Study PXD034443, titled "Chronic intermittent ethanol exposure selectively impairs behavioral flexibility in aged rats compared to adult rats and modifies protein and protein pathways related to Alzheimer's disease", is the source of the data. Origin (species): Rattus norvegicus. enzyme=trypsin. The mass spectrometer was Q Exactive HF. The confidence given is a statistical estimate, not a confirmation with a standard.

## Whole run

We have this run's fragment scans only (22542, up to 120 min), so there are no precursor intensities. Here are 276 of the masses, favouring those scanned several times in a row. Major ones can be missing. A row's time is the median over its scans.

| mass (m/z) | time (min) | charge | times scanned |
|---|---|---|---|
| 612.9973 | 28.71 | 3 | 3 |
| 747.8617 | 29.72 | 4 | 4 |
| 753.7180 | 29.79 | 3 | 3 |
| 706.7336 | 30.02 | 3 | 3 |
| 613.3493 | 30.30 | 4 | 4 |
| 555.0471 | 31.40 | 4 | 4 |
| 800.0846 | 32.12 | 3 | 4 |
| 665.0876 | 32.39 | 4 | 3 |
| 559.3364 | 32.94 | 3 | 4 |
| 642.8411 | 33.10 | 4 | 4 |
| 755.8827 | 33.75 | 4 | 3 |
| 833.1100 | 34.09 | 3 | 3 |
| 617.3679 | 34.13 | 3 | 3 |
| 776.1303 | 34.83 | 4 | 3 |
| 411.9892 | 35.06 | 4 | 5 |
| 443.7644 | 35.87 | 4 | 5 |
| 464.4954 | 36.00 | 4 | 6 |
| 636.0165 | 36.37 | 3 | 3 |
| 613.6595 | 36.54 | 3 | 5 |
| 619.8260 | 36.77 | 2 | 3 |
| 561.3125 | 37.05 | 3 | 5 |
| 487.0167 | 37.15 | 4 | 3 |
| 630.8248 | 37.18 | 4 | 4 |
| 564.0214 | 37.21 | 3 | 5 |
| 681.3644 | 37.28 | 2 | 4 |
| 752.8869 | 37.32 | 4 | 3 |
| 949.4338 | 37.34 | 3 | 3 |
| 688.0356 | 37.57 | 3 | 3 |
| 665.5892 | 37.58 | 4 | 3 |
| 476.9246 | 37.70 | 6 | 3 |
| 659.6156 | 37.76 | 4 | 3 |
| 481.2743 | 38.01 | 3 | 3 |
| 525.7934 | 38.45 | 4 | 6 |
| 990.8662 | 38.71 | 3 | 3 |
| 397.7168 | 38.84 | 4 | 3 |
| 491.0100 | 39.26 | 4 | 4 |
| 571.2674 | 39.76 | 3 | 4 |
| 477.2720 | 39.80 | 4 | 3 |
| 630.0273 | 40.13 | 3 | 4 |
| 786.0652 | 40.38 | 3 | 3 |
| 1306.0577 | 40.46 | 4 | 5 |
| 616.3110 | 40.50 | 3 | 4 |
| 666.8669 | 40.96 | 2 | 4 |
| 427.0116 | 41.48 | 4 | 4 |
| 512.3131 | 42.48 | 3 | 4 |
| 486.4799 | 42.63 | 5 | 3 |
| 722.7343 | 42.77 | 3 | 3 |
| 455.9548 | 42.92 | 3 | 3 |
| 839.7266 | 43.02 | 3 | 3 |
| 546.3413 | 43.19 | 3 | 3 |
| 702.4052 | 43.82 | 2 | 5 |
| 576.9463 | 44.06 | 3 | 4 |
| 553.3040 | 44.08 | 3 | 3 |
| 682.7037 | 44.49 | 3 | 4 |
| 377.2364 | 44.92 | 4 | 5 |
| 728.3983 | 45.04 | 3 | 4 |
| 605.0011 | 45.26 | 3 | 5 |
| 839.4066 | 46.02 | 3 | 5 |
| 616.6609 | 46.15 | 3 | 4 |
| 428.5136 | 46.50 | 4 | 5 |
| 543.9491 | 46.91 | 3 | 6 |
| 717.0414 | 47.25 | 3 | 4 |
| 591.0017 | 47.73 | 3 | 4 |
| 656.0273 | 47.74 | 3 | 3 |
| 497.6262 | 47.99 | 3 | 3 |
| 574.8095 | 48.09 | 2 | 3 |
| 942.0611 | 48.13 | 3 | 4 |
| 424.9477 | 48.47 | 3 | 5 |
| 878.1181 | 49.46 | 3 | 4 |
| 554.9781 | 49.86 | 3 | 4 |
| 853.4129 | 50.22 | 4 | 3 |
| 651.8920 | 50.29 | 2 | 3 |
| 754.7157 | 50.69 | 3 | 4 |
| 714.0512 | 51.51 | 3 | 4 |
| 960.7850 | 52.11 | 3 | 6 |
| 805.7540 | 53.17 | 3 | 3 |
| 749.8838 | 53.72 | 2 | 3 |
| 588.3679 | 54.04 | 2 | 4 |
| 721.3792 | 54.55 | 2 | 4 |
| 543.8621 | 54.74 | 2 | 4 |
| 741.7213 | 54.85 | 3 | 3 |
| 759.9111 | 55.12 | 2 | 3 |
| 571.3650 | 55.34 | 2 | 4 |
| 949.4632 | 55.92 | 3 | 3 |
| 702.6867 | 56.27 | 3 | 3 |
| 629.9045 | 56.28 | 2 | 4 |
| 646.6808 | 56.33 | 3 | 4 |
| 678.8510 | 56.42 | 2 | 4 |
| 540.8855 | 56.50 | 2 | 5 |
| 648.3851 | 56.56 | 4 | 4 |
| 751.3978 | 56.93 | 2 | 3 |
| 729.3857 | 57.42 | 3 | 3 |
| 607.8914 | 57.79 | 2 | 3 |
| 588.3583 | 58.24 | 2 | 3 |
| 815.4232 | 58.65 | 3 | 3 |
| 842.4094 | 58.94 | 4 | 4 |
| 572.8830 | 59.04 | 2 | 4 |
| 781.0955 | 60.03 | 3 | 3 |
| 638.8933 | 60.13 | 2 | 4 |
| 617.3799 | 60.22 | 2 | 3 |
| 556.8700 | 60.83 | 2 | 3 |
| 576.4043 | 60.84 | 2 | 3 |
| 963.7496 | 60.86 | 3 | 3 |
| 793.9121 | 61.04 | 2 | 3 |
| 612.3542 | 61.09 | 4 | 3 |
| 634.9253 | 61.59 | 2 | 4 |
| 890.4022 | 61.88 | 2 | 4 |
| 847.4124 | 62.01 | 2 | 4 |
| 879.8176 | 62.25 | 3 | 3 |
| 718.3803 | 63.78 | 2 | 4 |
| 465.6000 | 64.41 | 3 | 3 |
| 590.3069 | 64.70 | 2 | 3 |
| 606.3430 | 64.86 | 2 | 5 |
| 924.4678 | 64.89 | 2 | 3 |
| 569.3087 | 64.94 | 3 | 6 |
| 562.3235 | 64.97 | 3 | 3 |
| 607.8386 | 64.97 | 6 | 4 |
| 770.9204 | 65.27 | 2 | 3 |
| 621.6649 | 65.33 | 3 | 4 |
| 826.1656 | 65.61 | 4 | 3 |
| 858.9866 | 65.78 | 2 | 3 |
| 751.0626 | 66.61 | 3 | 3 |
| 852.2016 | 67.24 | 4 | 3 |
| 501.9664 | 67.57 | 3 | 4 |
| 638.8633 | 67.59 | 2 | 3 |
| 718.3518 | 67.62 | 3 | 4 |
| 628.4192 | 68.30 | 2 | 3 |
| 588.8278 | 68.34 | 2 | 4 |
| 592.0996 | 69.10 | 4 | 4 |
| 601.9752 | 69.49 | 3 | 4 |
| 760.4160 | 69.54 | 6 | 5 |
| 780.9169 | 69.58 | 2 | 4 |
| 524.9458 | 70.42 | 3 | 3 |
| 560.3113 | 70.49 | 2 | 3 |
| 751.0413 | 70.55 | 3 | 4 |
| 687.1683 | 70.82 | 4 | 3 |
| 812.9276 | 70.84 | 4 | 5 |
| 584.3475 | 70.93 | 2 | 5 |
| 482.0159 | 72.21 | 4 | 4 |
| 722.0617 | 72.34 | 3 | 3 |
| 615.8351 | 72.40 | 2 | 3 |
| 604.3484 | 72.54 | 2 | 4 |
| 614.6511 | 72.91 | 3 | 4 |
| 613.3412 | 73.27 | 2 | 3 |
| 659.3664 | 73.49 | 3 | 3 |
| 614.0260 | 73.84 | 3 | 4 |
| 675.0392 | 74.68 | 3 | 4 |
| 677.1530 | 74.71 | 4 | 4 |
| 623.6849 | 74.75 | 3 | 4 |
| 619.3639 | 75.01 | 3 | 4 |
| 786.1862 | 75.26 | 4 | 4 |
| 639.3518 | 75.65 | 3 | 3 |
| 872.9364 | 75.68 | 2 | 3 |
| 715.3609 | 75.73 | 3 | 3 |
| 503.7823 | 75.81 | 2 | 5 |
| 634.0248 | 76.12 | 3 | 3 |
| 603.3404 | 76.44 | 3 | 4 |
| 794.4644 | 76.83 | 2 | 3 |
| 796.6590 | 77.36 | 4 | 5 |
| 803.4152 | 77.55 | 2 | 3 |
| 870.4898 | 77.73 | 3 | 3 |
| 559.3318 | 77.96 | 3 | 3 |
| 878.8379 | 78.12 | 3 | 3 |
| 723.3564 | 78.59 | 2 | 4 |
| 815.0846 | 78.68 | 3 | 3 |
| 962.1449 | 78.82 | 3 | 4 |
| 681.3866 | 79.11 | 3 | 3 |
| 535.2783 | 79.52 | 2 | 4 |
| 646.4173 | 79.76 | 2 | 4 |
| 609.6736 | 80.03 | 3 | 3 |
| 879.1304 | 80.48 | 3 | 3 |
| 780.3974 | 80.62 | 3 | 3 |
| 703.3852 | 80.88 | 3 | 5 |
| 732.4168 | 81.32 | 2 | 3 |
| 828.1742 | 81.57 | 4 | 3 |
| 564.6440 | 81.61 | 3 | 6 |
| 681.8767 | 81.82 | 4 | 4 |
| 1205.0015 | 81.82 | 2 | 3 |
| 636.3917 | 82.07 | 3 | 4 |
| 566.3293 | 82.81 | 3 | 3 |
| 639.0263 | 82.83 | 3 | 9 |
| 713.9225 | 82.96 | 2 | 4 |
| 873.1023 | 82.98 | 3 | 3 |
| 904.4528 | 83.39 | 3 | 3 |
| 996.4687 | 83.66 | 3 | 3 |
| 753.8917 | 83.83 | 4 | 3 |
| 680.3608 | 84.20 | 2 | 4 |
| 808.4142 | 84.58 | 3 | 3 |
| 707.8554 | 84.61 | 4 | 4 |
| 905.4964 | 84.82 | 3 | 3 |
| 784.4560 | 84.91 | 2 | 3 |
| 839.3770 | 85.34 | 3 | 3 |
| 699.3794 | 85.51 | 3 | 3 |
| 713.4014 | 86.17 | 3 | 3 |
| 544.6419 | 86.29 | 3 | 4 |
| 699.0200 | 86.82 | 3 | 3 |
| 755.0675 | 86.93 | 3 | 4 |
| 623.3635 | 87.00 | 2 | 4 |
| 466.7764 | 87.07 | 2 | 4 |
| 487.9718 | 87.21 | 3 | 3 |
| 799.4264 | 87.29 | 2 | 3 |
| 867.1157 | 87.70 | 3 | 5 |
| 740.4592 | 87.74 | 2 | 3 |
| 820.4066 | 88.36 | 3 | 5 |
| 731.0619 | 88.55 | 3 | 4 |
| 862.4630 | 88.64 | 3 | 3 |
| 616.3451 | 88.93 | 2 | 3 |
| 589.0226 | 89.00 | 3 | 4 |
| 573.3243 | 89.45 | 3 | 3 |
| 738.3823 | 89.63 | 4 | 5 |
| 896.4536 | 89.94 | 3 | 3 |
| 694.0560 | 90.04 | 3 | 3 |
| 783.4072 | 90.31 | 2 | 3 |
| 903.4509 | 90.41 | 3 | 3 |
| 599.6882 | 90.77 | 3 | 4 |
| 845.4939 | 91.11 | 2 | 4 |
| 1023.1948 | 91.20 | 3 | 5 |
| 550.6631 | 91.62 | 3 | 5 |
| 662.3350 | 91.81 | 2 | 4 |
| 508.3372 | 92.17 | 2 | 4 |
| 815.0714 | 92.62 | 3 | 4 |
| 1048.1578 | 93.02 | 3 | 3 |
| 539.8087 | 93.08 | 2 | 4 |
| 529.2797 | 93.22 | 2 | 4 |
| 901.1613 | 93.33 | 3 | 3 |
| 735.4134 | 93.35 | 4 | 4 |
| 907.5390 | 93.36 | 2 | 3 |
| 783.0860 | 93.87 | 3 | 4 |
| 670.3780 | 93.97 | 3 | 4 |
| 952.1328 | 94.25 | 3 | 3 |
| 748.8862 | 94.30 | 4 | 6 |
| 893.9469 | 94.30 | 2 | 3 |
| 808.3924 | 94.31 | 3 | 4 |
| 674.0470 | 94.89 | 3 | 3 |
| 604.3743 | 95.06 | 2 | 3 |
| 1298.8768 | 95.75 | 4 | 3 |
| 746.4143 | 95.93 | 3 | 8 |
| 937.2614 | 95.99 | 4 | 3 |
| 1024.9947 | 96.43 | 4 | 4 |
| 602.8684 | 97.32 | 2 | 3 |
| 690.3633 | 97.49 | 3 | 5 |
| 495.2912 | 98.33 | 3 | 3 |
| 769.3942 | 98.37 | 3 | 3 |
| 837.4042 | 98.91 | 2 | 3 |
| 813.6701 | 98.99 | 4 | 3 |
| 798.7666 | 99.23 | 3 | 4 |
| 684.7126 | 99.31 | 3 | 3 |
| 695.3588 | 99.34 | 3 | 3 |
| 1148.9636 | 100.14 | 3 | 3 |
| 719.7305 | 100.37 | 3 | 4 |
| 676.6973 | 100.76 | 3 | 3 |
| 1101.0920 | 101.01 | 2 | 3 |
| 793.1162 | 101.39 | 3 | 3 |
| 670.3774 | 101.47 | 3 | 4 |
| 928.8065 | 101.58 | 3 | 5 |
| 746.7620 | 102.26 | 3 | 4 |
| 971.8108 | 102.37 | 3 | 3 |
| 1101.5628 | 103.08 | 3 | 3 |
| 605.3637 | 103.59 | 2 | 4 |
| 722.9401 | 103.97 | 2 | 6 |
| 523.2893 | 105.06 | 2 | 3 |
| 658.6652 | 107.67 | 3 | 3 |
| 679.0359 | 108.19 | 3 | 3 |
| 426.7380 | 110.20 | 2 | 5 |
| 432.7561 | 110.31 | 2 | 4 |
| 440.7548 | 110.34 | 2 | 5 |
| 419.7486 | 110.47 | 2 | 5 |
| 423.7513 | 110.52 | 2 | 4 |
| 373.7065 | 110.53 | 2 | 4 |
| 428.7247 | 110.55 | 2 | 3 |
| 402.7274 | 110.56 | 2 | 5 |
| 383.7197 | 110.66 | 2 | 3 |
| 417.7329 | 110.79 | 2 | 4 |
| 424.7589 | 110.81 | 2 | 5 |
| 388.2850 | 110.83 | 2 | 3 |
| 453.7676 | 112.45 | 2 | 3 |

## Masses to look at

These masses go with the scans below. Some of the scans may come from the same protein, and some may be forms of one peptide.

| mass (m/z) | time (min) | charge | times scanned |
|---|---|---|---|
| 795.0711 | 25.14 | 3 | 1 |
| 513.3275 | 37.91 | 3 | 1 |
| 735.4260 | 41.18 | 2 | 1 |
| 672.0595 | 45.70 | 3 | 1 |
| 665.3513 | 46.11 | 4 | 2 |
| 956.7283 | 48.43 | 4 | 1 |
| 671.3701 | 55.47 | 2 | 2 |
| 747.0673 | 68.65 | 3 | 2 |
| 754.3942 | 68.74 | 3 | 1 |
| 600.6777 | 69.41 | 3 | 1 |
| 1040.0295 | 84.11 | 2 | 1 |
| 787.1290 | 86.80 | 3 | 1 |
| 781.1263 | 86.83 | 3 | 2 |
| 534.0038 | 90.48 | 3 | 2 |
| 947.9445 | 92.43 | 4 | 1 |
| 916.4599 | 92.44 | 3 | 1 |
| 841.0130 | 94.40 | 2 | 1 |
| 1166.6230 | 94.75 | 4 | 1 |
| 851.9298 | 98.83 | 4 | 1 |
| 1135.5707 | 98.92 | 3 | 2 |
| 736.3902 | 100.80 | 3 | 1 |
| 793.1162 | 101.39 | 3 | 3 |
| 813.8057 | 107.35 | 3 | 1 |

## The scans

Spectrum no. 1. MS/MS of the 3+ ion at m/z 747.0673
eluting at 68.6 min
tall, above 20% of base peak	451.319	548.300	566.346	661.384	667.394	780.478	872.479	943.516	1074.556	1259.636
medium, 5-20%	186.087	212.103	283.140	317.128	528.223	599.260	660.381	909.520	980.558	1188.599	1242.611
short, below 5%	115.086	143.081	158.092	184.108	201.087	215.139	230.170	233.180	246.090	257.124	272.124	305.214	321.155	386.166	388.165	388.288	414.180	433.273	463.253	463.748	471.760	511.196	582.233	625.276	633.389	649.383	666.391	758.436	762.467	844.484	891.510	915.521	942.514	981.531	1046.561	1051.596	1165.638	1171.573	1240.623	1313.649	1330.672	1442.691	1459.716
Peptide matches:
* [TMTpro]-QDLPNAMNAAEITDK[TMTpro] | confident
From: ADP-ribosylation factor 1 (Arf1, P84079) (or a close relative)
Ions assigned: int. AA-28 at 115.086, int. AA at 143.081, int. NA-28 at 158.092, int. PN-28 at 184.108, int. NA at 186.087, int. AE at 201.087, int. PN at 212.103, int. IT at 215.139, int. MN at 246.090, int. NAA at 257.124, int. AAE at 272.124, int. PNA at 283.140, cleaved tag at 305.214, int. NAM at 317.128, int. NAAE at 386.166, int. AMNA at 388.165, int. PNAM at 414.180, b1 at 433.273, y1 at 451.319, int. PNAMN at 528.223, b2 at 548.300, y2 at 566.346, int. PNAMNA at 599.260, a3 at 633.389, y3-18 at 649.383, b3 at 661.384, y3 at 667.394, b4 at 758.436, y4-18 at 762.467, y4 at 780.478, a5 at 844.484, b5 at 872.479, y5-18 at 891.510, y5 at 909.520, a6 at 915.521, b6 at 943.516, y6 at 980.558, a7 at 1046.561, y7 at 1051.596, b7 at 1074.556, y8 at 1165.638, b8-17 at 1171.573, b8 at 1188.599, b9-17 at 1242.611, b9 at 1259.636, b10-17 at 1313.649, b10 at 1330.672, b11-17 at 1442.691, b11 at 1459.716

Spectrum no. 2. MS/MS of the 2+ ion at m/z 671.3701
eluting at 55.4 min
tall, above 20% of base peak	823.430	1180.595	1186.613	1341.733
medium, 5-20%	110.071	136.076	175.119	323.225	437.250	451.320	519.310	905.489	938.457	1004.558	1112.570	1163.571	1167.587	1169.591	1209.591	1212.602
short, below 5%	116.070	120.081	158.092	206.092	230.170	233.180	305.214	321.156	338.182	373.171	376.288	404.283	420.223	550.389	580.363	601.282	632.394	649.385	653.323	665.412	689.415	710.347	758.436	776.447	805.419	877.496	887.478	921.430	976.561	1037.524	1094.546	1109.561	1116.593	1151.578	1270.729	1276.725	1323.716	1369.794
Peptide matches:
* [TMTpro]-VDLGSEVYR | confident
From: PDZ and LIM domain protein 4 (Pdlim4, P36202)
Ions assigned: imm Y at 136.076, y1-17 at 158.092, y1 at 175.119, cleaved tag at 305.214, y2-17 at 321.156, y2 at 338.182, int. DLGS at 373.171, a1 at 376.288, b1 at 404.283, y3-17 at 420.223, y3 at 437.250, b2 at 519.310, b3 at 632.394, y5 at 653.323, b4 at 689.415, y6 at 710.347, b5-18 at 758.436, b5 at 776.447, y7-18 at 805.419, y7 at 823.430, a6 at 877.496, b6-18 at 887.478, b6 at 905.489, y8-17 at 921.430, y8 at 938.457, a7 at 976.561, b7 at 1004.558, p at 1341.733

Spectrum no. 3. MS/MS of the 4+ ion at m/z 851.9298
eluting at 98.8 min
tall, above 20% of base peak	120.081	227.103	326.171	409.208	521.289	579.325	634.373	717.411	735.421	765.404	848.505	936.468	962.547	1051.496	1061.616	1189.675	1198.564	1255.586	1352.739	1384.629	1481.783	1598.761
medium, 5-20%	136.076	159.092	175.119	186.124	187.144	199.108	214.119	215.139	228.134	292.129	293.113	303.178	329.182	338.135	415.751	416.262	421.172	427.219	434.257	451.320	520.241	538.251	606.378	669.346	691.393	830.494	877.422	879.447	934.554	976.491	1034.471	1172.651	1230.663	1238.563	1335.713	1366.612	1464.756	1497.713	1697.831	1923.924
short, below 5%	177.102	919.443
Peptide matches:
* [TMTpro]-ESLTLNVQYEPEVTIEGFDGNWYLQR | confident
From: Nectin-1 (Nectin1, A6J3U6)
Ions assigned: imm F at 120.081, imm Y at 136.076, imm W at 159.092, y1 at 175.119, int. NV-28 at 186.124, int. LT-28 at 187.144, int. EP-28 at 199.108, int. NV at 214.119, int. LT at 215.139, int. EP at 227.103, int. LN at 228.134, int. QY at 292.129, int. YE at 293.113, y2 at 303.178, int. PEV at 326.171, int. TLN at 329.182, y3 at 416.262, int. QYE at 421.172, int. PEVT at 427.219, b1 at 434.257, int. VQYE at 520.241, b2 at 521.289, y4 at 579.325, a3 at 606.378, b3 at 634.373, int. PEVTIE at 669.346, b4-18 at 717.411, b4 at 735.421, y5 at 765.404, b5-18 at 830.494, b5 at 848.505, y6 at 879.447, y7-17 at 919.443, a6 at 934.554, y7 at 936.468, b6 at 962.547, y8-17 at 1034.471, y8 at 1051.496, b7 at 1061.616, b8-17 at 1172.651, b8 at 1189.675, y9 at 1198.564, y10-17 at 1238.563, y10 at 1255.586, b9-17 at 1335.713, b9 at 1352.739, y11-18 at 1366.612, y11 at 1384.629, b10-17 at 1464.756, b10 at 1481.783, y12 at 1497.713, y13 at 1598.761, y14 at 1697.831, y16 at 1923.924

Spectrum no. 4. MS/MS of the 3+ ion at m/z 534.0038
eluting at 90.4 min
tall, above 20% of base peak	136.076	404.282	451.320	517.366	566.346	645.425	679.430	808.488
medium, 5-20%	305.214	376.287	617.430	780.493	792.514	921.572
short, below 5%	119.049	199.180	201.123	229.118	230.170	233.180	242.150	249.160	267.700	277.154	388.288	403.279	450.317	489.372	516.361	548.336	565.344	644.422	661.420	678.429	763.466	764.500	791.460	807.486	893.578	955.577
Peptide matches:
* [TMTpro]-VIQYLLDK[TMTpro] | confident
From: Ras-specific guanine nucleotide-releasing factor 2 (Rasgrf2, Q99JE4)
Ions assigned: imm Y at 136.076, int. LD-28 at 201.123, int. LD at 229.118, int. IQ at 242.150, int. YL-28 at 249.160, int. YL at 277.154, cleaved tag at 305.214, a1 at 376.287, b1 at 404.282, y1 at 451.320, a2 at 489.372, b2 at 517.366, y2-18 at 548.336, y2 at 566.346, a3 at 617.430, b3 at 645.425, y3-18 at 661.420, y3 at 679.430, a4 at 780.493, b4-17 at 791.460, y4 at 792.514, b4 at 808.488, a5 at 893.578, b5 at 921.572, y5 at 955.577

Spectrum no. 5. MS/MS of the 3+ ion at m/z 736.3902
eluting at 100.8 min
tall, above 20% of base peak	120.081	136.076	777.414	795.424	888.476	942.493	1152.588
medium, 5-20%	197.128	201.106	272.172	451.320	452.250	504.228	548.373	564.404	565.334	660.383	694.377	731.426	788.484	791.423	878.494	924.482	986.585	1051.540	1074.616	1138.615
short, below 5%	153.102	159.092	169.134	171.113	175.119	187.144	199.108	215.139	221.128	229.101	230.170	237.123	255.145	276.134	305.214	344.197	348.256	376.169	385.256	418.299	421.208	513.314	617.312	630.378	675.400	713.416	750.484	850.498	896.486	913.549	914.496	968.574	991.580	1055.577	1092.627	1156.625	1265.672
Peptide matches:
* [TMTpro]-M[Oxidation]LETFLTYPMFQIPR | confident
From: Ras-specific guanine nucleotide-releasing factor 2 (Rasgrf2, Q99JE4)
Ions assigned: imm F at 120.081, imm Y at 136.076, y1 at 175.119, int. LT-28 at 187.144, int. LT-18 at 197.128, int. PM-28 at 201.106, int. LT at 215.139, int. PM at 229.101, y2-17 at 255.145, y2 at 272.172, int. FQ at 276.134, cleaved tag at 305.214, int. PMF at 376.169, y3 at 385.256, b1 at 452.250, int. PMFQ at 504.228, y4 at 513.314, b2 at 565.334, int. PMFQI at 617.312, b3-64 at 630.378, y5 at 660.383, b3 at 694.377, b4-64 at 731.426, b4-18 at 777.414, y6 at 791.423, b4 at 795.424, b5-64 at 878.494, y7 at 888.476, a5 at 914.496, b5-18 at 924.482, b5 at 942.493, b6-64 at 991.580, y8 at 1051.540, b6 at 1055.577, b7-64 at 1092.627, b7-18 at 1138.615, y9 at 1152.588, b7 at 1156.625, y10 at 1265.672

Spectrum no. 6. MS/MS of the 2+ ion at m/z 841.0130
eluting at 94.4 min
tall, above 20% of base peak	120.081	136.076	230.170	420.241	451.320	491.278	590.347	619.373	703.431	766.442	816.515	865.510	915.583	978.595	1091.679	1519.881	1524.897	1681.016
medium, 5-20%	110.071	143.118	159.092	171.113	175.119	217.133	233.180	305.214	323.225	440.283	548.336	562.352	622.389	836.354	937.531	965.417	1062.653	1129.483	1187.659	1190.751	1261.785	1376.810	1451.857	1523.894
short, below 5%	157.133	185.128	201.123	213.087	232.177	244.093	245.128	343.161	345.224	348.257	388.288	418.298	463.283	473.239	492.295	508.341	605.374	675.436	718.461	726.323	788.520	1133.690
Peptide matches:
* [TMTpro]-DAVLLVFAN[Ammonia-loss]K[TMTpro] | fairly confident
From: ADP-ribosylation factor 1 (Arf1, P84079) (or a close relative)
Ions assigned: imm F at 120.081, int. AV-28 at 143.118, int. AV at 171.113, cleaved tag at 305.214, b1 at 420.241, y1 at 451.320, a2 at 463.283, b2 at 491.278, y2 at 548.336, a3 at 562.352, b3 at 590.347, y3 at 619.373, a4 at 675.436, b4 at 703.431, y4 at 766.442, a5 at 788.520, b5 at 816.515, y5 at 865.510, b6 at 915.583, y6 at 978.595, b7 at 1062.653, y7 at 1091.679, b8 at 1133.690, y8 at 1190.751, y9 at 1261.785, p at 1681.016

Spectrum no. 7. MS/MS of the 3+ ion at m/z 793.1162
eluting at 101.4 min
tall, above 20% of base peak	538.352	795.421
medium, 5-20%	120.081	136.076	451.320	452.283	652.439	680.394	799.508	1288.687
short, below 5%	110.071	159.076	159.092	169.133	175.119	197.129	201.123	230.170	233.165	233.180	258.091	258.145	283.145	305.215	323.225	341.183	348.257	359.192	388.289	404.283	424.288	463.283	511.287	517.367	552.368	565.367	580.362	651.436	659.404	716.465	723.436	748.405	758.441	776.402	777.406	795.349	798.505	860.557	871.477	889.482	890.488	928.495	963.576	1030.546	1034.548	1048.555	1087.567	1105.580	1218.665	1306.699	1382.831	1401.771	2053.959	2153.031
Peptide matches:
* TGVTGPYVLGTGLSLYFLSK[TMTpro] | fairly confident
From: ATP synthase peripheral stalk subunit b, mitochondrial (Atp5pb, P19511)
Ions assigned: imm F at 120.081, imm Y at 136.076, b2 at 159.076, b3 at 258.145, cleaved tag at 305.215, b4-18 at 341.183, b4 at 359.192, y1 at 451.320, y2 at 538.352, y3 at 651.436, y4 at 798.505

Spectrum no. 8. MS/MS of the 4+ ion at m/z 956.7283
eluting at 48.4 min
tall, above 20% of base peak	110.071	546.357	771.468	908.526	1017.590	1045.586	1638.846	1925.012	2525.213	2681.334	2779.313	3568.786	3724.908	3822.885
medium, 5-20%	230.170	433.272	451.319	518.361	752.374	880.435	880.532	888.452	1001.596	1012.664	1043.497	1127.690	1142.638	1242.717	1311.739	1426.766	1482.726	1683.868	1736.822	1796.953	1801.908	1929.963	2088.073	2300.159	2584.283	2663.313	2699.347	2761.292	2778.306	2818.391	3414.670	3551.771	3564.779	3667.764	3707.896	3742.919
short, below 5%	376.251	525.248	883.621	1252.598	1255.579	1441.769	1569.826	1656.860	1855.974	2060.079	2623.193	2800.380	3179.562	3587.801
Peptide matches:
* [TMTpro]-AGIPQHHPPMAQNLQYPDDS[Phospho]DDEK[TMTpro]K[TMTpro] | confident
From: Nectin-1 (Nectin1, A6J3U6)
Ions assigned: imm H at 110.071, b1 at 376.251, b2 at 433.272, y1 at 451.319, a3 at 518.361, int. PPMAQ at 525.248, b3 at 546.357, b5 at 771.468, a6 at 880.532, y2 at 883.621, b6 at 908.526, y3 at 1012.664, a7 at 1017.590, b7 at 1045.586, y4 at 1127.690, b8 at 1142.638, y5 at 1242.717, y6-98 at 1311.739, y7-98 at 1426.766, b11 at 1441.769, b12 at 1569.826, y9-98 at 1638.846, b13 at 1683.868, y9 at 1736.822, b14 at 1796.953, y10-98 at 1801.908, b15 at 1925.012, y11-98 at 1929.963, a16 at 2060.079, b16 at 2088.073, b18 at 2300.159, y17-98 at 2584.283, y18-98 at 2681.334, y18-18 at 2761.292, y18 at 2779.313, y19-98 at 2818.391

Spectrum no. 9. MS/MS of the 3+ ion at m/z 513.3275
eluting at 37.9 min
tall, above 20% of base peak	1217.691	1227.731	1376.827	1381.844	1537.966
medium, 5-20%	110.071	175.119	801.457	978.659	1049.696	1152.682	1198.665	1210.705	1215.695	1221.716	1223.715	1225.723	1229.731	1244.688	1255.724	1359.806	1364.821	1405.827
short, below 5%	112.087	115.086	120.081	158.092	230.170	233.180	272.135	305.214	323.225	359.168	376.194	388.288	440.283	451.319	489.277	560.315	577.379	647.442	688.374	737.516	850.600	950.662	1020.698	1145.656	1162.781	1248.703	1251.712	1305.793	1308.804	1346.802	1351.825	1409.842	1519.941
Peptide matches:
* [TMTpro]-K[TMTpro]LQALSNR | fairly confident
From: ARF GTPase-activating protein GIT1 (Git1, Q9Z272)
Ions assigned: imm R-17 at 112.087, y1-17 at 158.092, y1 at 175.119, y2-17 at 272.135, cleaved tag at 305.214, y3-17 at 359.168, y3 at 376.194, y4 at 489.277, y5 at 560.315, y6 at 688.374, b1 at 737.516, y7 at 801.457, b2 at 850.600, a3 at 950.662, b3 at 978.659, b4 at 1049.696, b5 at 1162.781, p at 1537.966

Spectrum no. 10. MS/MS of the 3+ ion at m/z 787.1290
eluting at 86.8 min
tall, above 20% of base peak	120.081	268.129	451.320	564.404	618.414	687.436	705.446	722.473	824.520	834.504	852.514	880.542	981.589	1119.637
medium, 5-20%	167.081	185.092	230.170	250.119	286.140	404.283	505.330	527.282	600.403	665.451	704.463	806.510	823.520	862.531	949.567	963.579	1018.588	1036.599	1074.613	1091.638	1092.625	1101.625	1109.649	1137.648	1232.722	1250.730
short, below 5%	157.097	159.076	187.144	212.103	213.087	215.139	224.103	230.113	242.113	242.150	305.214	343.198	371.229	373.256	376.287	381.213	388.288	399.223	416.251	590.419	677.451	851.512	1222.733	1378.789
Peptide matches:
* [TMTpro]-VTLSFPSTLQTGTGTLK[TMTpro] | confident
From: Aminopeptidase (Npepps, F1M9V7)
Ions assigned: imm F at 120.081, int. PS-28 at 157.097, int. TG at 159.076, int. PS-18 at 167.081, int. PS at 185.092, int. TL-28 at 187.144, int. QT-18 at 212.103, int. TL at 215.139, int. QT at 230.113, int. LQ at 242.150, int. PST-18 at 268.129, int. PST at 286.140, cleaved tag at 305.214, int. TLQ at 343.198, a1 at 376.287, int. PSTL at 399.223, b1 at 404.283, y1 at 451.320, b2 at 505.330, int. PSTLQ at 527.282, y2 at 564.404, a3 at 590.419, b3-18 at 600.403, b3 at 618.414, y3 at 665.451, a4 at 677.451, b4-18 at 687.436, y4-18 at 704.463, b4 at 705.446, y4 at 722.473, y5 at 823.520, a5 at 824.520, b5-18 at 834.504, b5 at 852.514, y6-18 at 862.531, y6 at 880.542, b6 at 949.567, y7-18 at 963.579, y7 at 981.589, b7-18 at 1018.588, b7 at 1036.599, y8-18 at 1091.638, y8-17 at 1092.625, y8 at 1109.649, b8-18 at 1119.637, b8 at 1137.648, y9 at 1222.733, b9-18 at 1232.722, b9 at 1250.730, b10 at 1378.789

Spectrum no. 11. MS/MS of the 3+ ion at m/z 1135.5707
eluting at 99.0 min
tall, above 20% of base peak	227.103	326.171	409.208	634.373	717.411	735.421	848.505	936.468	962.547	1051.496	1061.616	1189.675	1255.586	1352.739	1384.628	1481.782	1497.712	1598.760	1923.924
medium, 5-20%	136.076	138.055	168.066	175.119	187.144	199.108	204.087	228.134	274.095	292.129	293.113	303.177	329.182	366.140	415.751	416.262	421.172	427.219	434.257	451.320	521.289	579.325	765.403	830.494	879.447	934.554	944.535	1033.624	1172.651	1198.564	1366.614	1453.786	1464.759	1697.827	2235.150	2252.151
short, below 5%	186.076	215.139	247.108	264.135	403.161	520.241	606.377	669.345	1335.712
Same neutral mass as scan 3, at another charge and at about the same time. Recurring here: scan 3's y8, y9, y10, y11, y12, y13, y14 and y16.
Peptide matches:
* [TMTpro]-ESLTLNVQYEPEVTIEGFDGNWYLQR | confident
From: Nectin-1 (Nectin1, A6J3U6)
Ions assigned: imm Y at 136.076, y1 at 175.119, int. LT-28 at 187.144, int. EP-28 at 199.108, int. LT at 215.139, int. EP at 227.103, int. LN at 228.134, int. QY-28 at 264.135, int. QY at 292.129, int. YE at 293.113, y2 at 303.177, int. PEV at 326.171, int. TLN at 329.182, int. QYE-18 at 403.161, y3 at 416.262, int. QYE at 421.172, int. PEVT at 427.219, b1 at 434.257, int. VQYE at 520.241, b2 at 521.289, y4 at 579.325, a3 at 606.377, b3 at 634.373, int. PEVTIE at 669.345, b4-18 at 717.411, b4 at 735.421, y5 at 765.403, b5-18 at 830.494, b5 at 848.505, y6 at 879.447, a6 at 934.554, y7 at 936.468, b6-18 at 944.535, b6 at 962.547, a7 at 1033.624, y8 at 1051.496, b7 at 1061.616, b8-17 at 1172.651, b8 at 1189.675, y9 at 1198.564, y10 at 1255.586, b9-17 at 1335.712, b9 at 1352.739, y11-18 at 1366.614, y11 at 1384.628, a10 at 1453.786, b10-17 at 1464.759, b10 at 1481.782, y12 at 1497.712, y13 at 1598.760, y14 at 1697.827, y16 at 1923.924

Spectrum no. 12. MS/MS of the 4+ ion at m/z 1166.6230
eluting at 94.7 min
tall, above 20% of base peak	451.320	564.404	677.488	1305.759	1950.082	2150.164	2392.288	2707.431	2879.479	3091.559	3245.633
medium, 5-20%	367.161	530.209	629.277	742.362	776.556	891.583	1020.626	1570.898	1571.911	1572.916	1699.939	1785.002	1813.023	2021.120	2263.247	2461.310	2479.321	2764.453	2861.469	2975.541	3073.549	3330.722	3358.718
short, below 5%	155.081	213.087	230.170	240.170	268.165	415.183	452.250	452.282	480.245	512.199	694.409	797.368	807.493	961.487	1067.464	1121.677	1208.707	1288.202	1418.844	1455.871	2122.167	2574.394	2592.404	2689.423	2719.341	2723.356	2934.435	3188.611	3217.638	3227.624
Peptide matches:
* [TMTpro]-FLELSK[TMTpro]EDELHAELESLDGDPDPGLPSTEDVILK[TMTpro] | confident
From: ARF GTPase-activating protein GIT1 (Git1, Q9Z272)
Ions assigned: int. PG at 155.081, int. DP at 213.087, int. PGL at 268.165, int. PDPG at 367.161, int. PSTE at 415.183, y1 at 451.320, int. PGLPS at 452.250, b1 at 452.282, int. PDPGL at 480.245, int. PSTED at 530.209, y2 at 564.404, int. PSTEDV at 629.277, y3 at 677.488, b3 at 694.409, y4 at 776.556, b4 at 807.493, y5 at 891.583, y6 at 1020.626, y7 at 1121.677, y8 at 1208.707, b17-17^2 at 1288.202, y9 at 1305.759, y10 at 1418.844, b7 at 1455.871, b8 at 1570.898, b8 13C at 1571.911, y12 at 1572.916, b9 at 1699.939, y14 at 1785.002, b10 at 1813.023, b11 at 1950.082, b12 at 2021.120, a13 at 2122.167, b13 at 2150.164, b14 at 2263.247, b15 at 2392.288, b16-18 at 2461.310, b16 at 2479.321, b17-18 at 2574.394, b17 at 2592.404, b18-18 at 2689.423, b18 at 2707.431, b19 at 2764.453, b20-18 at 2861.469, b20 at 2879.479, b22-18 at 3073.549, b22 at 3091.559, b23 at 3188.611, a24 at 3217.638, b24-18 at 3227.624, b24 at 3245.633, a25 at 3330.722, b25 at 3358.718

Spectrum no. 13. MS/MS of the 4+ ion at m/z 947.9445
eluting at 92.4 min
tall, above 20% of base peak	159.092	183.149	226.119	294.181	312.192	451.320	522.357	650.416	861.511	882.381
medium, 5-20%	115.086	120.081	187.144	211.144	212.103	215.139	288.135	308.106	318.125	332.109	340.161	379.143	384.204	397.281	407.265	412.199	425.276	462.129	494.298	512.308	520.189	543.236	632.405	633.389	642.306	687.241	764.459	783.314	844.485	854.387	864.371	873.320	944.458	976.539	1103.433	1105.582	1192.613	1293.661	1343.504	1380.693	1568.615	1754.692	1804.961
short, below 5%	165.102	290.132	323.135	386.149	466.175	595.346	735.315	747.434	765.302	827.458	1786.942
Peptide matches:
* FC[Carbamidomethyl]ASGPYVGEDC[Carbamidomethyl]PQWMVPITISTSEDPNQAK[TMTpro] | confident
From: Aminopeptidase (Npepps, F1M9V7)
Ions assigned: imm F at 120.081, imm W at 159.092, int. PI-28 at 183.149, int. IT-28 at 187.144, int. PI at 211.144, int. PN at 212.103, int. IT at 215.139, int. PQ at 226.119, int. WM-28 at 290.132, int. PIT-18 at 294.181, b2 at 308.106, int. PIT at 312.192, int. WM at 318.125, int. SED at 332.109, int. PNQ at 340.161, b3 at 379.143, int. C[Carbamidomethyl]PQ at 386.149, int. PQW at 412.199, int. PITI at 425.276, y1 at 451.320, int. GEDC[Carbamidomethyl] at 462.129, b4 at 466.175, int. PITIS at 512.308, y2 at 522.357, int. PQWM at 543.236, y3-18 at 632.405, y3-17 at 633.389, int. PQWMV at 642.306, y3 at 650.416, y4-17 at 747.434, y4 at 764.459, b7-18 at 765.302, b7 at 783.314, y5-17 at 844.485, a8 at 854.387, y5 at 861.511, b8-18 at 864.371, b8 at 882.381, y6 at 976.539, y7 at 1105.582, y8 at 1192.613, y9 at 1293.661, b12 at 1343.504, y10 at 1380.693, b14 at 1568.615, b15 at 1754.692, y14-18 at 1786.942, y14 at 1804.961

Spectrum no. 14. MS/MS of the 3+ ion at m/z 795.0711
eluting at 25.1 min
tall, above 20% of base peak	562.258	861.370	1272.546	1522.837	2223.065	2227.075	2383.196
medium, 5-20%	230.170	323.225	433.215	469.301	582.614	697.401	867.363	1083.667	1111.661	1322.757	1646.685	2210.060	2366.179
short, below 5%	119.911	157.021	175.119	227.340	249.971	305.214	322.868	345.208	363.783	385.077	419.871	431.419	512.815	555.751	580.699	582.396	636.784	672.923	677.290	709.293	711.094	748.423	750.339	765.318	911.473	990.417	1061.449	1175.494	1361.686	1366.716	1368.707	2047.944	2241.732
Peptide matches:
* [TMTpro]-K[TMTpro]AESSPNAEPSDEGNSR | confident
From: SPARC-like protein 1 (Sparcl1, P24054)
Ions assigned: y1 at 175.119, cleaved tag at 305.214, y4 at 433.215, b3^2 at 469.301, b4^2 at 512.815, y5 at 562.258, y6 at 677.290, b8^2 at 697.401, y8 at 861.370, b12^2 at 911.473, y9 at 990.417, y10 at 1061.449, a5 at 1083.667, b5 at 1111.661, y11 at 1175.494, y12 at 1272.546, b7 at 1322.757, b9 at 1522.837, y16 at 1646.685, p at 2383.196

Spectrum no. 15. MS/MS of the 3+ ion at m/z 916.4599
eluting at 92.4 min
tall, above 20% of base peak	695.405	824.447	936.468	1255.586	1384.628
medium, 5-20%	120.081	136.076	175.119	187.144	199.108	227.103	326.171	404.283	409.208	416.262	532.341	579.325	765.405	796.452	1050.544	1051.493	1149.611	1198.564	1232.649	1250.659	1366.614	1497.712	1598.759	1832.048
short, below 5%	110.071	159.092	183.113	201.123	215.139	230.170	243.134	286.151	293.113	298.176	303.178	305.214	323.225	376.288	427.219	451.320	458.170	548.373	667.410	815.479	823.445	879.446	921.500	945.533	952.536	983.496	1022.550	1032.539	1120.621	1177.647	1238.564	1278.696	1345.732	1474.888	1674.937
Against scan 3, this peptide measures about 657.33 Da lighter. Recurring here: that scan's y6, y7, y8, y9, y10, y11, y12 and y13. Shifted by that mass: that scan's b7 to 404.283 (b1 here), b8 to 532.341 (b2 here), b9 to 695.405 (b3 here), b10 to 824.447 (b4 here).
Peptide matches:
* [TMTpro]-VQYEPEVTIEGFDGNWYLQR | confident
From: Nectin-1 (Nectin1, A6J3U6)
Ions assigned: imm F at 120.081, imm Y at 136.076, imm W at 159.092, y1 at 175.119, int. VT-18 at 183.113, int. TI-28 at 187.144, int. EP-28 at 199.108, int. VT at 201.123, int. TI at 215.139, int. EP at 227.103, int. IE at 243.134, y2-17 at 286.151, int. YE at 293.113, y2 at 303.178, cleaved tag at 305.214, int. PEV at 326.171, a1 at 376.288, b1 at 404.283, y3 at 416.262, int. PEVT at 427.219, b2 at 532.341, y4 at 579.325, a3 at 667.410, b3 at 695.405, y5 at 765.405, a4 at 796.452, b4 at 824.447, y6 at 879.446, b5 at 921.500, y7 at 936.468, a6 at 1022.550, b6-18 at 1032.539, b6 at 1050.544, y8 at 1051.493, b7 at 1149.611, y9 at 1198.564, b8-18 at 1232.649, y10-17 at 1238.564, b8 at 1250.659, y10 at 1255.586, b9-18 at 1345.732, y11-18 at 1366.614, y11 at 1384.628, y12 at 1497.712, y13 at 1598.759

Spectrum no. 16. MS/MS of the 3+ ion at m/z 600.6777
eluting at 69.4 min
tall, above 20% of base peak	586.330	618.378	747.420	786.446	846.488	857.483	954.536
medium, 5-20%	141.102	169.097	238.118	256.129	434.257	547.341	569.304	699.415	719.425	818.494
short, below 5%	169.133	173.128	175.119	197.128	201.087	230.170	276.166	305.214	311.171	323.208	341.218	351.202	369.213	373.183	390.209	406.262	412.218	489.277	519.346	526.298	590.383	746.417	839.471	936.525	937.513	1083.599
Peptide matches:
* [TMTpro]-ELAEVPASIPVNTR | confident
From: Leucine-rich repeat-containing protein 4B (Lrrc4b, P0CC10)
Ions assigned: int. PA-28 at 141.102, int. PA at 169.097, int. VP-28 at 169.133, y1 at 175.119, int. VP at 197.128, int. AE at 201.087, int. PAS-18 at 238.118, int. PAS at 256.129, y2 at 276.166, cleaved tag at 305.214, int. PVN at 311.171, int. PASI at 369.213, y3-17 at 373.183, y3 at 390.209, a1 at 406.262, int. PVNT at 412.218, b1 at 434.257, y4 at 489.277, a2 at 519.346, b2 at 547.341, y5-17 at 569.304, y5 at 586.330, a3 at 590.383, b3 at 618.378, y6 at 699.415, a4 at 719.425, b4 at 747.420, y7 at 786.446, a5 at 818.494, y8-18 at 839.471, b5 at 846.488, y8 at 857.483, y9-18 at 936.525, y9-17 at 937.513, y9 at 954.536, b8-18 at 1083.599

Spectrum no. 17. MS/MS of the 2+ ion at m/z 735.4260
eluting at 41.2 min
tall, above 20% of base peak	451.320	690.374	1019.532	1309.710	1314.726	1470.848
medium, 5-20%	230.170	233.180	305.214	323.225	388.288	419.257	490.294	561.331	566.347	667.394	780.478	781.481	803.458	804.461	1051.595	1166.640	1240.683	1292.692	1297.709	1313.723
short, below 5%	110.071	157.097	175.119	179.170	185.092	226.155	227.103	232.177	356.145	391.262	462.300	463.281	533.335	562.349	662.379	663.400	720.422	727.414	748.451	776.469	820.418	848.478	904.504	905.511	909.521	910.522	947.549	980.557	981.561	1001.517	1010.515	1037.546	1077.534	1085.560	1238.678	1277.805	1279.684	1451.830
Compared with scan 1, the neutral mass is about 769.34 Da lighter. Shared peaks include scan 1's y1, y2, y3, y4, y5, y6 and y7. Shifted by that mass: scan 1's b8 to 419.257 (b1 here), b9 to 490.294 (b2 here), b10 to 561.331 (b3 here), b11 to 690.374 (b4 here).
Peptide matches:
* [TMTpro]-NAAEITDK[TMTpro] | confident
From: ADP-ribosylation factor 1 (Arf1, P84079) (or a close relative)
Ions assigned: cleaved tag at 305.214, a1 at 391.262, b1 at 419.257, y1 at 451.320, a2 at 462.300, b2 at 490.294, a3 at 533.335, b3 at 561.331, y2 at 566.347, a4 at 662.379, y3 at 667.394, b4 at 690.374, y4 at 780.478, b5 at 803.458, b6 at 904.504, y5 at 909.521, y6 at 980.557, b7-18 at 1001.517, b7 at 1019.532, y7 at 1051.595

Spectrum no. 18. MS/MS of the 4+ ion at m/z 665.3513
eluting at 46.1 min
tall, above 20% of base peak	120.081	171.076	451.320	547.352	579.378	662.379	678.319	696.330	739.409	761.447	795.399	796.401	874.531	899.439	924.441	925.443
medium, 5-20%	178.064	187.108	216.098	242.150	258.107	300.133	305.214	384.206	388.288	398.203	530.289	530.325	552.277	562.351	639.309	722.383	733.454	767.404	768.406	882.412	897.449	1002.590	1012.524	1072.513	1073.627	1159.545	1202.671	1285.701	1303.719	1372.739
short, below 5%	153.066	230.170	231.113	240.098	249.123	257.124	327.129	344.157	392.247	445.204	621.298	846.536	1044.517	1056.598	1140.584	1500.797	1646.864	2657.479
Peptide matches:
* NK[TMTpro]DVLQAETSQQLC[Carbamidomethyl]C[Carbamidomethyl]QK[TMTpro] | confident
From: Sorting nexin (Snx6, A0A8I5ZS69)
Ions assigned: int. SQ at 216.098, int. LQ at 242.150, int. QQ at 257.124, cleaved tag at 305.214, int. SQQ at 344.157, int. TSQQ at 445.204, y1 at 451.320, b2-17 at 530.325, b2 at 547.352, y2-17 at 562.351, y2 at 579.378, b3 at 662.379, y3-17 at 722.383, a4 at 733.454, y3 at 739.409, b4 at 761.447, a5 at 846.536, b5 at 874.531, y4-17 at 882.412, y4 at 899.439, b6 at 1002.590, y5 at 1012.524, b7-17 at 1056.598, b7 at 1073.627, y6 at 1140.584, b8 at 1202.671, b9-18 at 1285.701, b9 at 1303.719, b10-18 at 1372.739, b11-18 at 1500.797, b12 at 1646.864

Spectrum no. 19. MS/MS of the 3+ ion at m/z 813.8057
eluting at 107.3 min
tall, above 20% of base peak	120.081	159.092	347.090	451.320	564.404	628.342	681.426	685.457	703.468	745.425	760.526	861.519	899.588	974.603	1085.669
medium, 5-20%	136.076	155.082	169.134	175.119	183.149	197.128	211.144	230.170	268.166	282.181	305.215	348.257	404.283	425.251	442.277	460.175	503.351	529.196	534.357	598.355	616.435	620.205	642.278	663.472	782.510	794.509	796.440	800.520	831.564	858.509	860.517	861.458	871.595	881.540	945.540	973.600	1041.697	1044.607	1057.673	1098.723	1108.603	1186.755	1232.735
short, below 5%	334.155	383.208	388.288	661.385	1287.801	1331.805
Peptide matches:
* [TMTpro]-VVLSPVWFVYSLFM[Oxidation]K[TMTpro] | confident
From: NADH-cytochrome b5 reductase 3 (Cyb5r3, P20070)
Ions assigned: imm F at 120.081, imm Y at 136.076, imm W at 159.092, int. PV-28 at 169.134, int. PV at 197.128, cleaved tag at 305.215, int. WF at 334.155, int. PVW at 383.208, b1 at 404.283, y1 at 451.320, b2 at 503.351, y2-64 at 534.357, y2 at 598.355, b3 at 616.435, y3-64 at 681.426, b4-18 at 685.457, b4 at 703.468, y3 at 745.425, b5-18 at 782.510, y4-64 at 794.509, b5 at 800.520, y4 at 858.509, a6 at 871.595, y5-64 at 881.540, b6 at 899.588, y5 at 945.540, y6-64 at 1044.607, a7 at 1057.673, b7 at 1085.669, y6 at 1108.603, b8 at 1232.735, b9 at 1331.805

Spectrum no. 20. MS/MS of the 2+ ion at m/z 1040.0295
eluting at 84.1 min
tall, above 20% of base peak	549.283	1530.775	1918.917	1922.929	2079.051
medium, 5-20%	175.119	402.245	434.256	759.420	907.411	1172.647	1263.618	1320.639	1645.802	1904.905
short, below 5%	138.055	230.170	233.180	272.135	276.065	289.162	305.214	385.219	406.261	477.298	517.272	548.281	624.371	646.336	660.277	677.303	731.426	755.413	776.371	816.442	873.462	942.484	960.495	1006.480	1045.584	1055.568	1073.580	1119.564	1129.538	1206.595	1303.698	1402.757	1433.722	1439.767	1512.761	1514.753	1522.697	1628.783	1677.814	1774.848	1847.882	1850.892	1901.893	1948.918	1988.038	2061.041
Peptide matches:
* [TMTpro]-EDPLGGSLVMVC[Carbamidomethyl]DINR | confident
From: 2-methoxy-6-polyprenyl-1,4-benzoquinol methylase, mitochondrial (Coq5, Q4G064)
Ions assigned: y1 at 175.119, y2-17 at 272.135, int. C[Carbamidomethyl]D at 276.065, y2 at 289.162, cleaved tag at 305.214, y3-17 at 385.219, y3 at 402.245, a1 at 406.261, b1 at 434.256, y4 at 517.272, b2 at 549.283, b3 at 646.336, y5-17 at 660.277, y5 at 677.303, a4 at 731.426, b4 at 759.420, y6 at 776.371, b5 at 816.442, b6 at 873.462, y7 at 907.411, b7-18 at 942.484, b7 at 960.495, y8 at 1006.480, a8 at 1045.584, b8-18 at 1055.568, b8 at 1073.580, y9 at 1119.564, b9 at 1172.647, y10 at 1206.595, y11 at 1263.618, b10 at 1303.698, y12 at 1320.639, b11 at 1402.757, y13 at 1433.722, y14-18 at 1512.761, y14 at 1530.775, y15-17 at 1628.783, y15 at 1645.802, b13 at 1677.814, p at 2079.051

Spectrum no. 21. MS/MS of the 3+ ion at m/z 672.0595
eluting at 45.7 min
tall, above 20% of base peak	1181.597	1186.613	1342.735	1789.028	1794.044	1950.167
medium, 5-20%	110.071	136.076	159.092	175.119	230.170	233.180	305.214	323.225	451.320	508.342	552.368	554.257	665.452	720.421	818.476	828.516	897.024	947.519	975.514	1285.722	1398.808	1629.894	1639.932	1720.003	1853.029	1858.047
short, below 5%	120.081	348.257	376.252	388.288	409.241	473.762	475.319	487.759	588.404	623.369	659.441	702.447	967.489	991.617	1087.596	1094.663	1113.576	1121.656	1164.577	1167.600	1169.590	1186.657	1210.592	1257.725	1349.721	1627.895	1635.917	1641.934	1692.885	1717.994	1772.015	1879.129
Peptide matches:
* [TMTpro]-K[TMTpro]GM[Oxidation]NMYLTK[TMTpro] | tentative
* [TMTpro]-K[TMTpro]GMNM[Oxidation]YLTK[TMTpro] | doubtful
These differ only in where the modification sits.
From: Aminopeptidase (Npepps, F1M9V7)
Ions assigned under the best match: imm Y at 136.076, cleaved tag at 305.214, y1 at 451.320, y2 at 552.368, y3 at 665.452, y4 at 828.516, b4-64 at 991.617, b5 at 1186.657, b6-64 at 1285.722, b6 at 1349.721, b7-64 at 1398.808

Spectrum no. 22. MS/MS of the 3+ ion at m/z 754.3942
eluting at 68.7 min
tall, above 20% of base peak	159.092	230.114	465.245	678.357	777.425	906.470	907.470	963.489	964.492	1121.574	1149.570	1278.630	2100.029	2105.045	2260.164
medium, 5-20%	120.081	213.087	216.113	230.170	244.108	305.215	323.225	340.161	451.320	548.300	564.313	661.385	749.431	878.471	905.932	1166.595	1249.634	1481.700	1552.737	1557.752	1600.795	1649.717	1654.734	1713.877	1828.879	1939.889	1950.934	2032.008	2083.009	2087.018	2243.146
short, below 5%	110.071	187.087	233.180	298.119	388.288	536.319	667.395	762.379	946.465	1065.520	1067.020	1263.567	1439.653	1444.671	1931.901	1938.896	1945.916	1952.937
Peptide matches:
* [TMTpro]-QDLPNAMNAAEITDK[TMTpro] with a sodium ion in place of a proton (+21.982 Da); the site is not settled | doubtful
From: ADP-ribosylation factor 1 (Arf1, P84079) (or a close relative), if the peptide is right
Ions assigned: cleaved tag at 305.215, y1 at 451.320, b2 at 548.300, b3 at 661.385, y3 at 667.395, b11 at 1481.700, y12 at 1600.795, y13 at 1713.877

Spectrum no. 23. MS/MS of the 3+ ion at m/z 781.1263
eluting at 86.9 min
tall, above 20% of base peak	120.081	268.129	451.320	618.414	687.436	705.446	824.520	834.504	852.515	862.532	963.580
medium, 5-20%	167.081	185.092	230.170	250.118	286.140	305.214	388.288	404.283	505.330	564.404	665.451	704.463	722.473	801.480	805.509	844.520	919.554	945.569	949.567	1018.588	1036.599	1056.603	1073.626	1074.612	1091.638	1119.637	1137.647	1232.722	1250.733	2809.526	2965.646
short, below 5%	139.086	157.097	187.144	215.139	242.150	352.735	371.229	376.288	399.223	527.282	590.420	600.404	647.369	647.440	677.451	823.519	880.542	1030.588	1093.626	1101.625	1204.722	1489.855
Peptide matches: no confident match

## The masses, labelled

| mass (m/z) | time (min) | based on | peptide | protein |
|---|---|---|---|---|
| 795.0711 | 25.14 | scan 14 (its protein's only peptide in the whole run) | [TMTpro]-K[TMTpro]AESSPNAEPSDEGNSR | Sparcl1 (rests on one peptide) |
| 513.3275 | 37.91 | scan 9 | [TMTpro]-K[TMTpro]LQALSNR | Git1 |
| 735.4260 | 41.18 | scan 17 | [TMTpro]-NAAEITDK[TMTpro] | Arf1 (or a close relative) |
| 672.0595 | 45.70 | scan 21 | [TMTpro]-K[TMTpro]GM[Oxidation]NMYLTK[TMTpro] (site uncertain) | Npepps |
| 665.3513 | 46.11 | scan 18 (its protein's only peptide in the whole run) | NK[TMTpro]DVLQAETSQQLC[Carbamidomethyl]C[Carbamidomethyl]QK[TMTpro] | Snx6 (rests on one peptide) |
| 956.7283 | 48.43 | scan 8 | [TMTpro]-AGIPQHHPPMAQNLQYPDDS[Phospho]DDEK[TMTpro]K[TMTpro] | Nectin1 |
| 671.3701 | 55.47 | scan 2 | [TMTpro]-VDLGSEVYR | Pdlim4 |
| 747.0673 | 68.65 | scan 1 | [TMTpro]-QDLPNAMNAAEITDK[TMTpro] | Arf1 (or a close relative) |
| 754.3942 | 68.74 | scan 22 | [TMTpro]-QDLPNAMNAAEITDK[TMTpro], carrying a sodium ion in place of a proton (+21.982 Da) at an undetermined site (only a guess) | Arf1 (or a close relative), if the peptide is right |
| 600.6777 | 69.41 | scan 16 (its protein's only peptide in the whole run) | [TMTpro]-ELAEVPASIPVNTR | Lrrc4b (rests on one peptide) |
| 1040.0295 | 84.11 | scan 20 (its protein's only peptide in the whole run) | [TMTpro]-EDPLGGSLVMVC[Carbamidomethyl]DINR | Coq5 (rests on one peptide) |
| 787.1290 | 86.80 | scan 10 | [TMTpro]-VTLSFPSTLQTGTGTLK[TMTpro] | Npepps |
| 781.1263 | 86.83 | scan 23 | unassigned | - |
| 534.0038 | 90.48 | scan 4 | [TMTpro]-VIQYLLDK[TMTpro] | Rasgrf2 |
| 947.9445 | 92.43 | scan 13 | FC[Carbamidomethyl]ASGPYVGEDC[Carbamidomethyl]PQWMVPITISTSEDPNQAK[TMTpro] | Npepps |
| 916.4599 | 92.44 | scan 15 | [TMTpro]-VQYEPEVTIEGFDGNWYLQR | Nectin1 |
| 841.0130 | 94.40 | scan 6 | [TMTpro]-DAVLLVFAN[Ammonia-loss]K[TMTpro] | Arf1 (or a close relative) |
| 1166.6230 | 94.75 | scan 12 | [TMTpro]-FLELSK[TMTpro]EDELHAELESLDGDPDPGLPSTEDVILK[TMTpro] | Git1 |
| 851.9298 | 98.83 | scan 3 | [TMTpro]-ESLTLNVQYEPEVTIEGFDGNWYLQR | Nectin1 |
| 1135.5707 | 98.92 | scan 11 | [TMTpro]-ESLTLNVQYEPEVTIEGFDGNWYLQR | Nectin1 |
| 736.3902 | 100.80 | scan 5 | [TMTpro]-M[Oxidation]LETFLTYPMFQIPR | Rasgrf2 |
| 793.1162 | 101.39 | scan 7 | TGVTGPYVLGTGLSLYFLSK[TMTpro] | Atp5pb |
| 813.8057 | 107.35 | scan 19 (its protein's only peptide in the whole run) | [TMTpro]-VVLSPVWFVYSLFM[Oxidation]K[TMTpro] | Cyb5r3 (rests on one peptide) |

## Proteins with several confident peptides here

- Scans 1, 6 and 17: 3 peptides of ADP-ribosylation factor 1 (Arf1, P84079). These scans cover residues 118-142 of its 181 residues. Each could also come from a close relative. Scan 22 may belong here too.
- Scans 3, 8, 11 and 15: 3 peptides of Nectin-1 (Nectin1, A6J3U6). These scans cover residues 237-262 and 402-426 of its 515 residues.
- Scans 4 and 5: 2 peptides of Ras-specific guanine nucleotide-releasing factor 2 (Rasgrf2, Q99JE4). These scans cover residues 376-390 and 1161-1168 of its 1190 residues.
- Scans 9 and 12: 2 peptides of ARF GTPase-activating protein GIT1 (Git1, Q9Z272). These scans cover residues 276-283 and 624-657 of its 770 residues.
- Scans 10, 13 and 21: 3 peptides of Aminopeptidase (Npepps, F1M9V7). These scans cover residues 130-146, 460-468 and 527-557 of its 920 residues.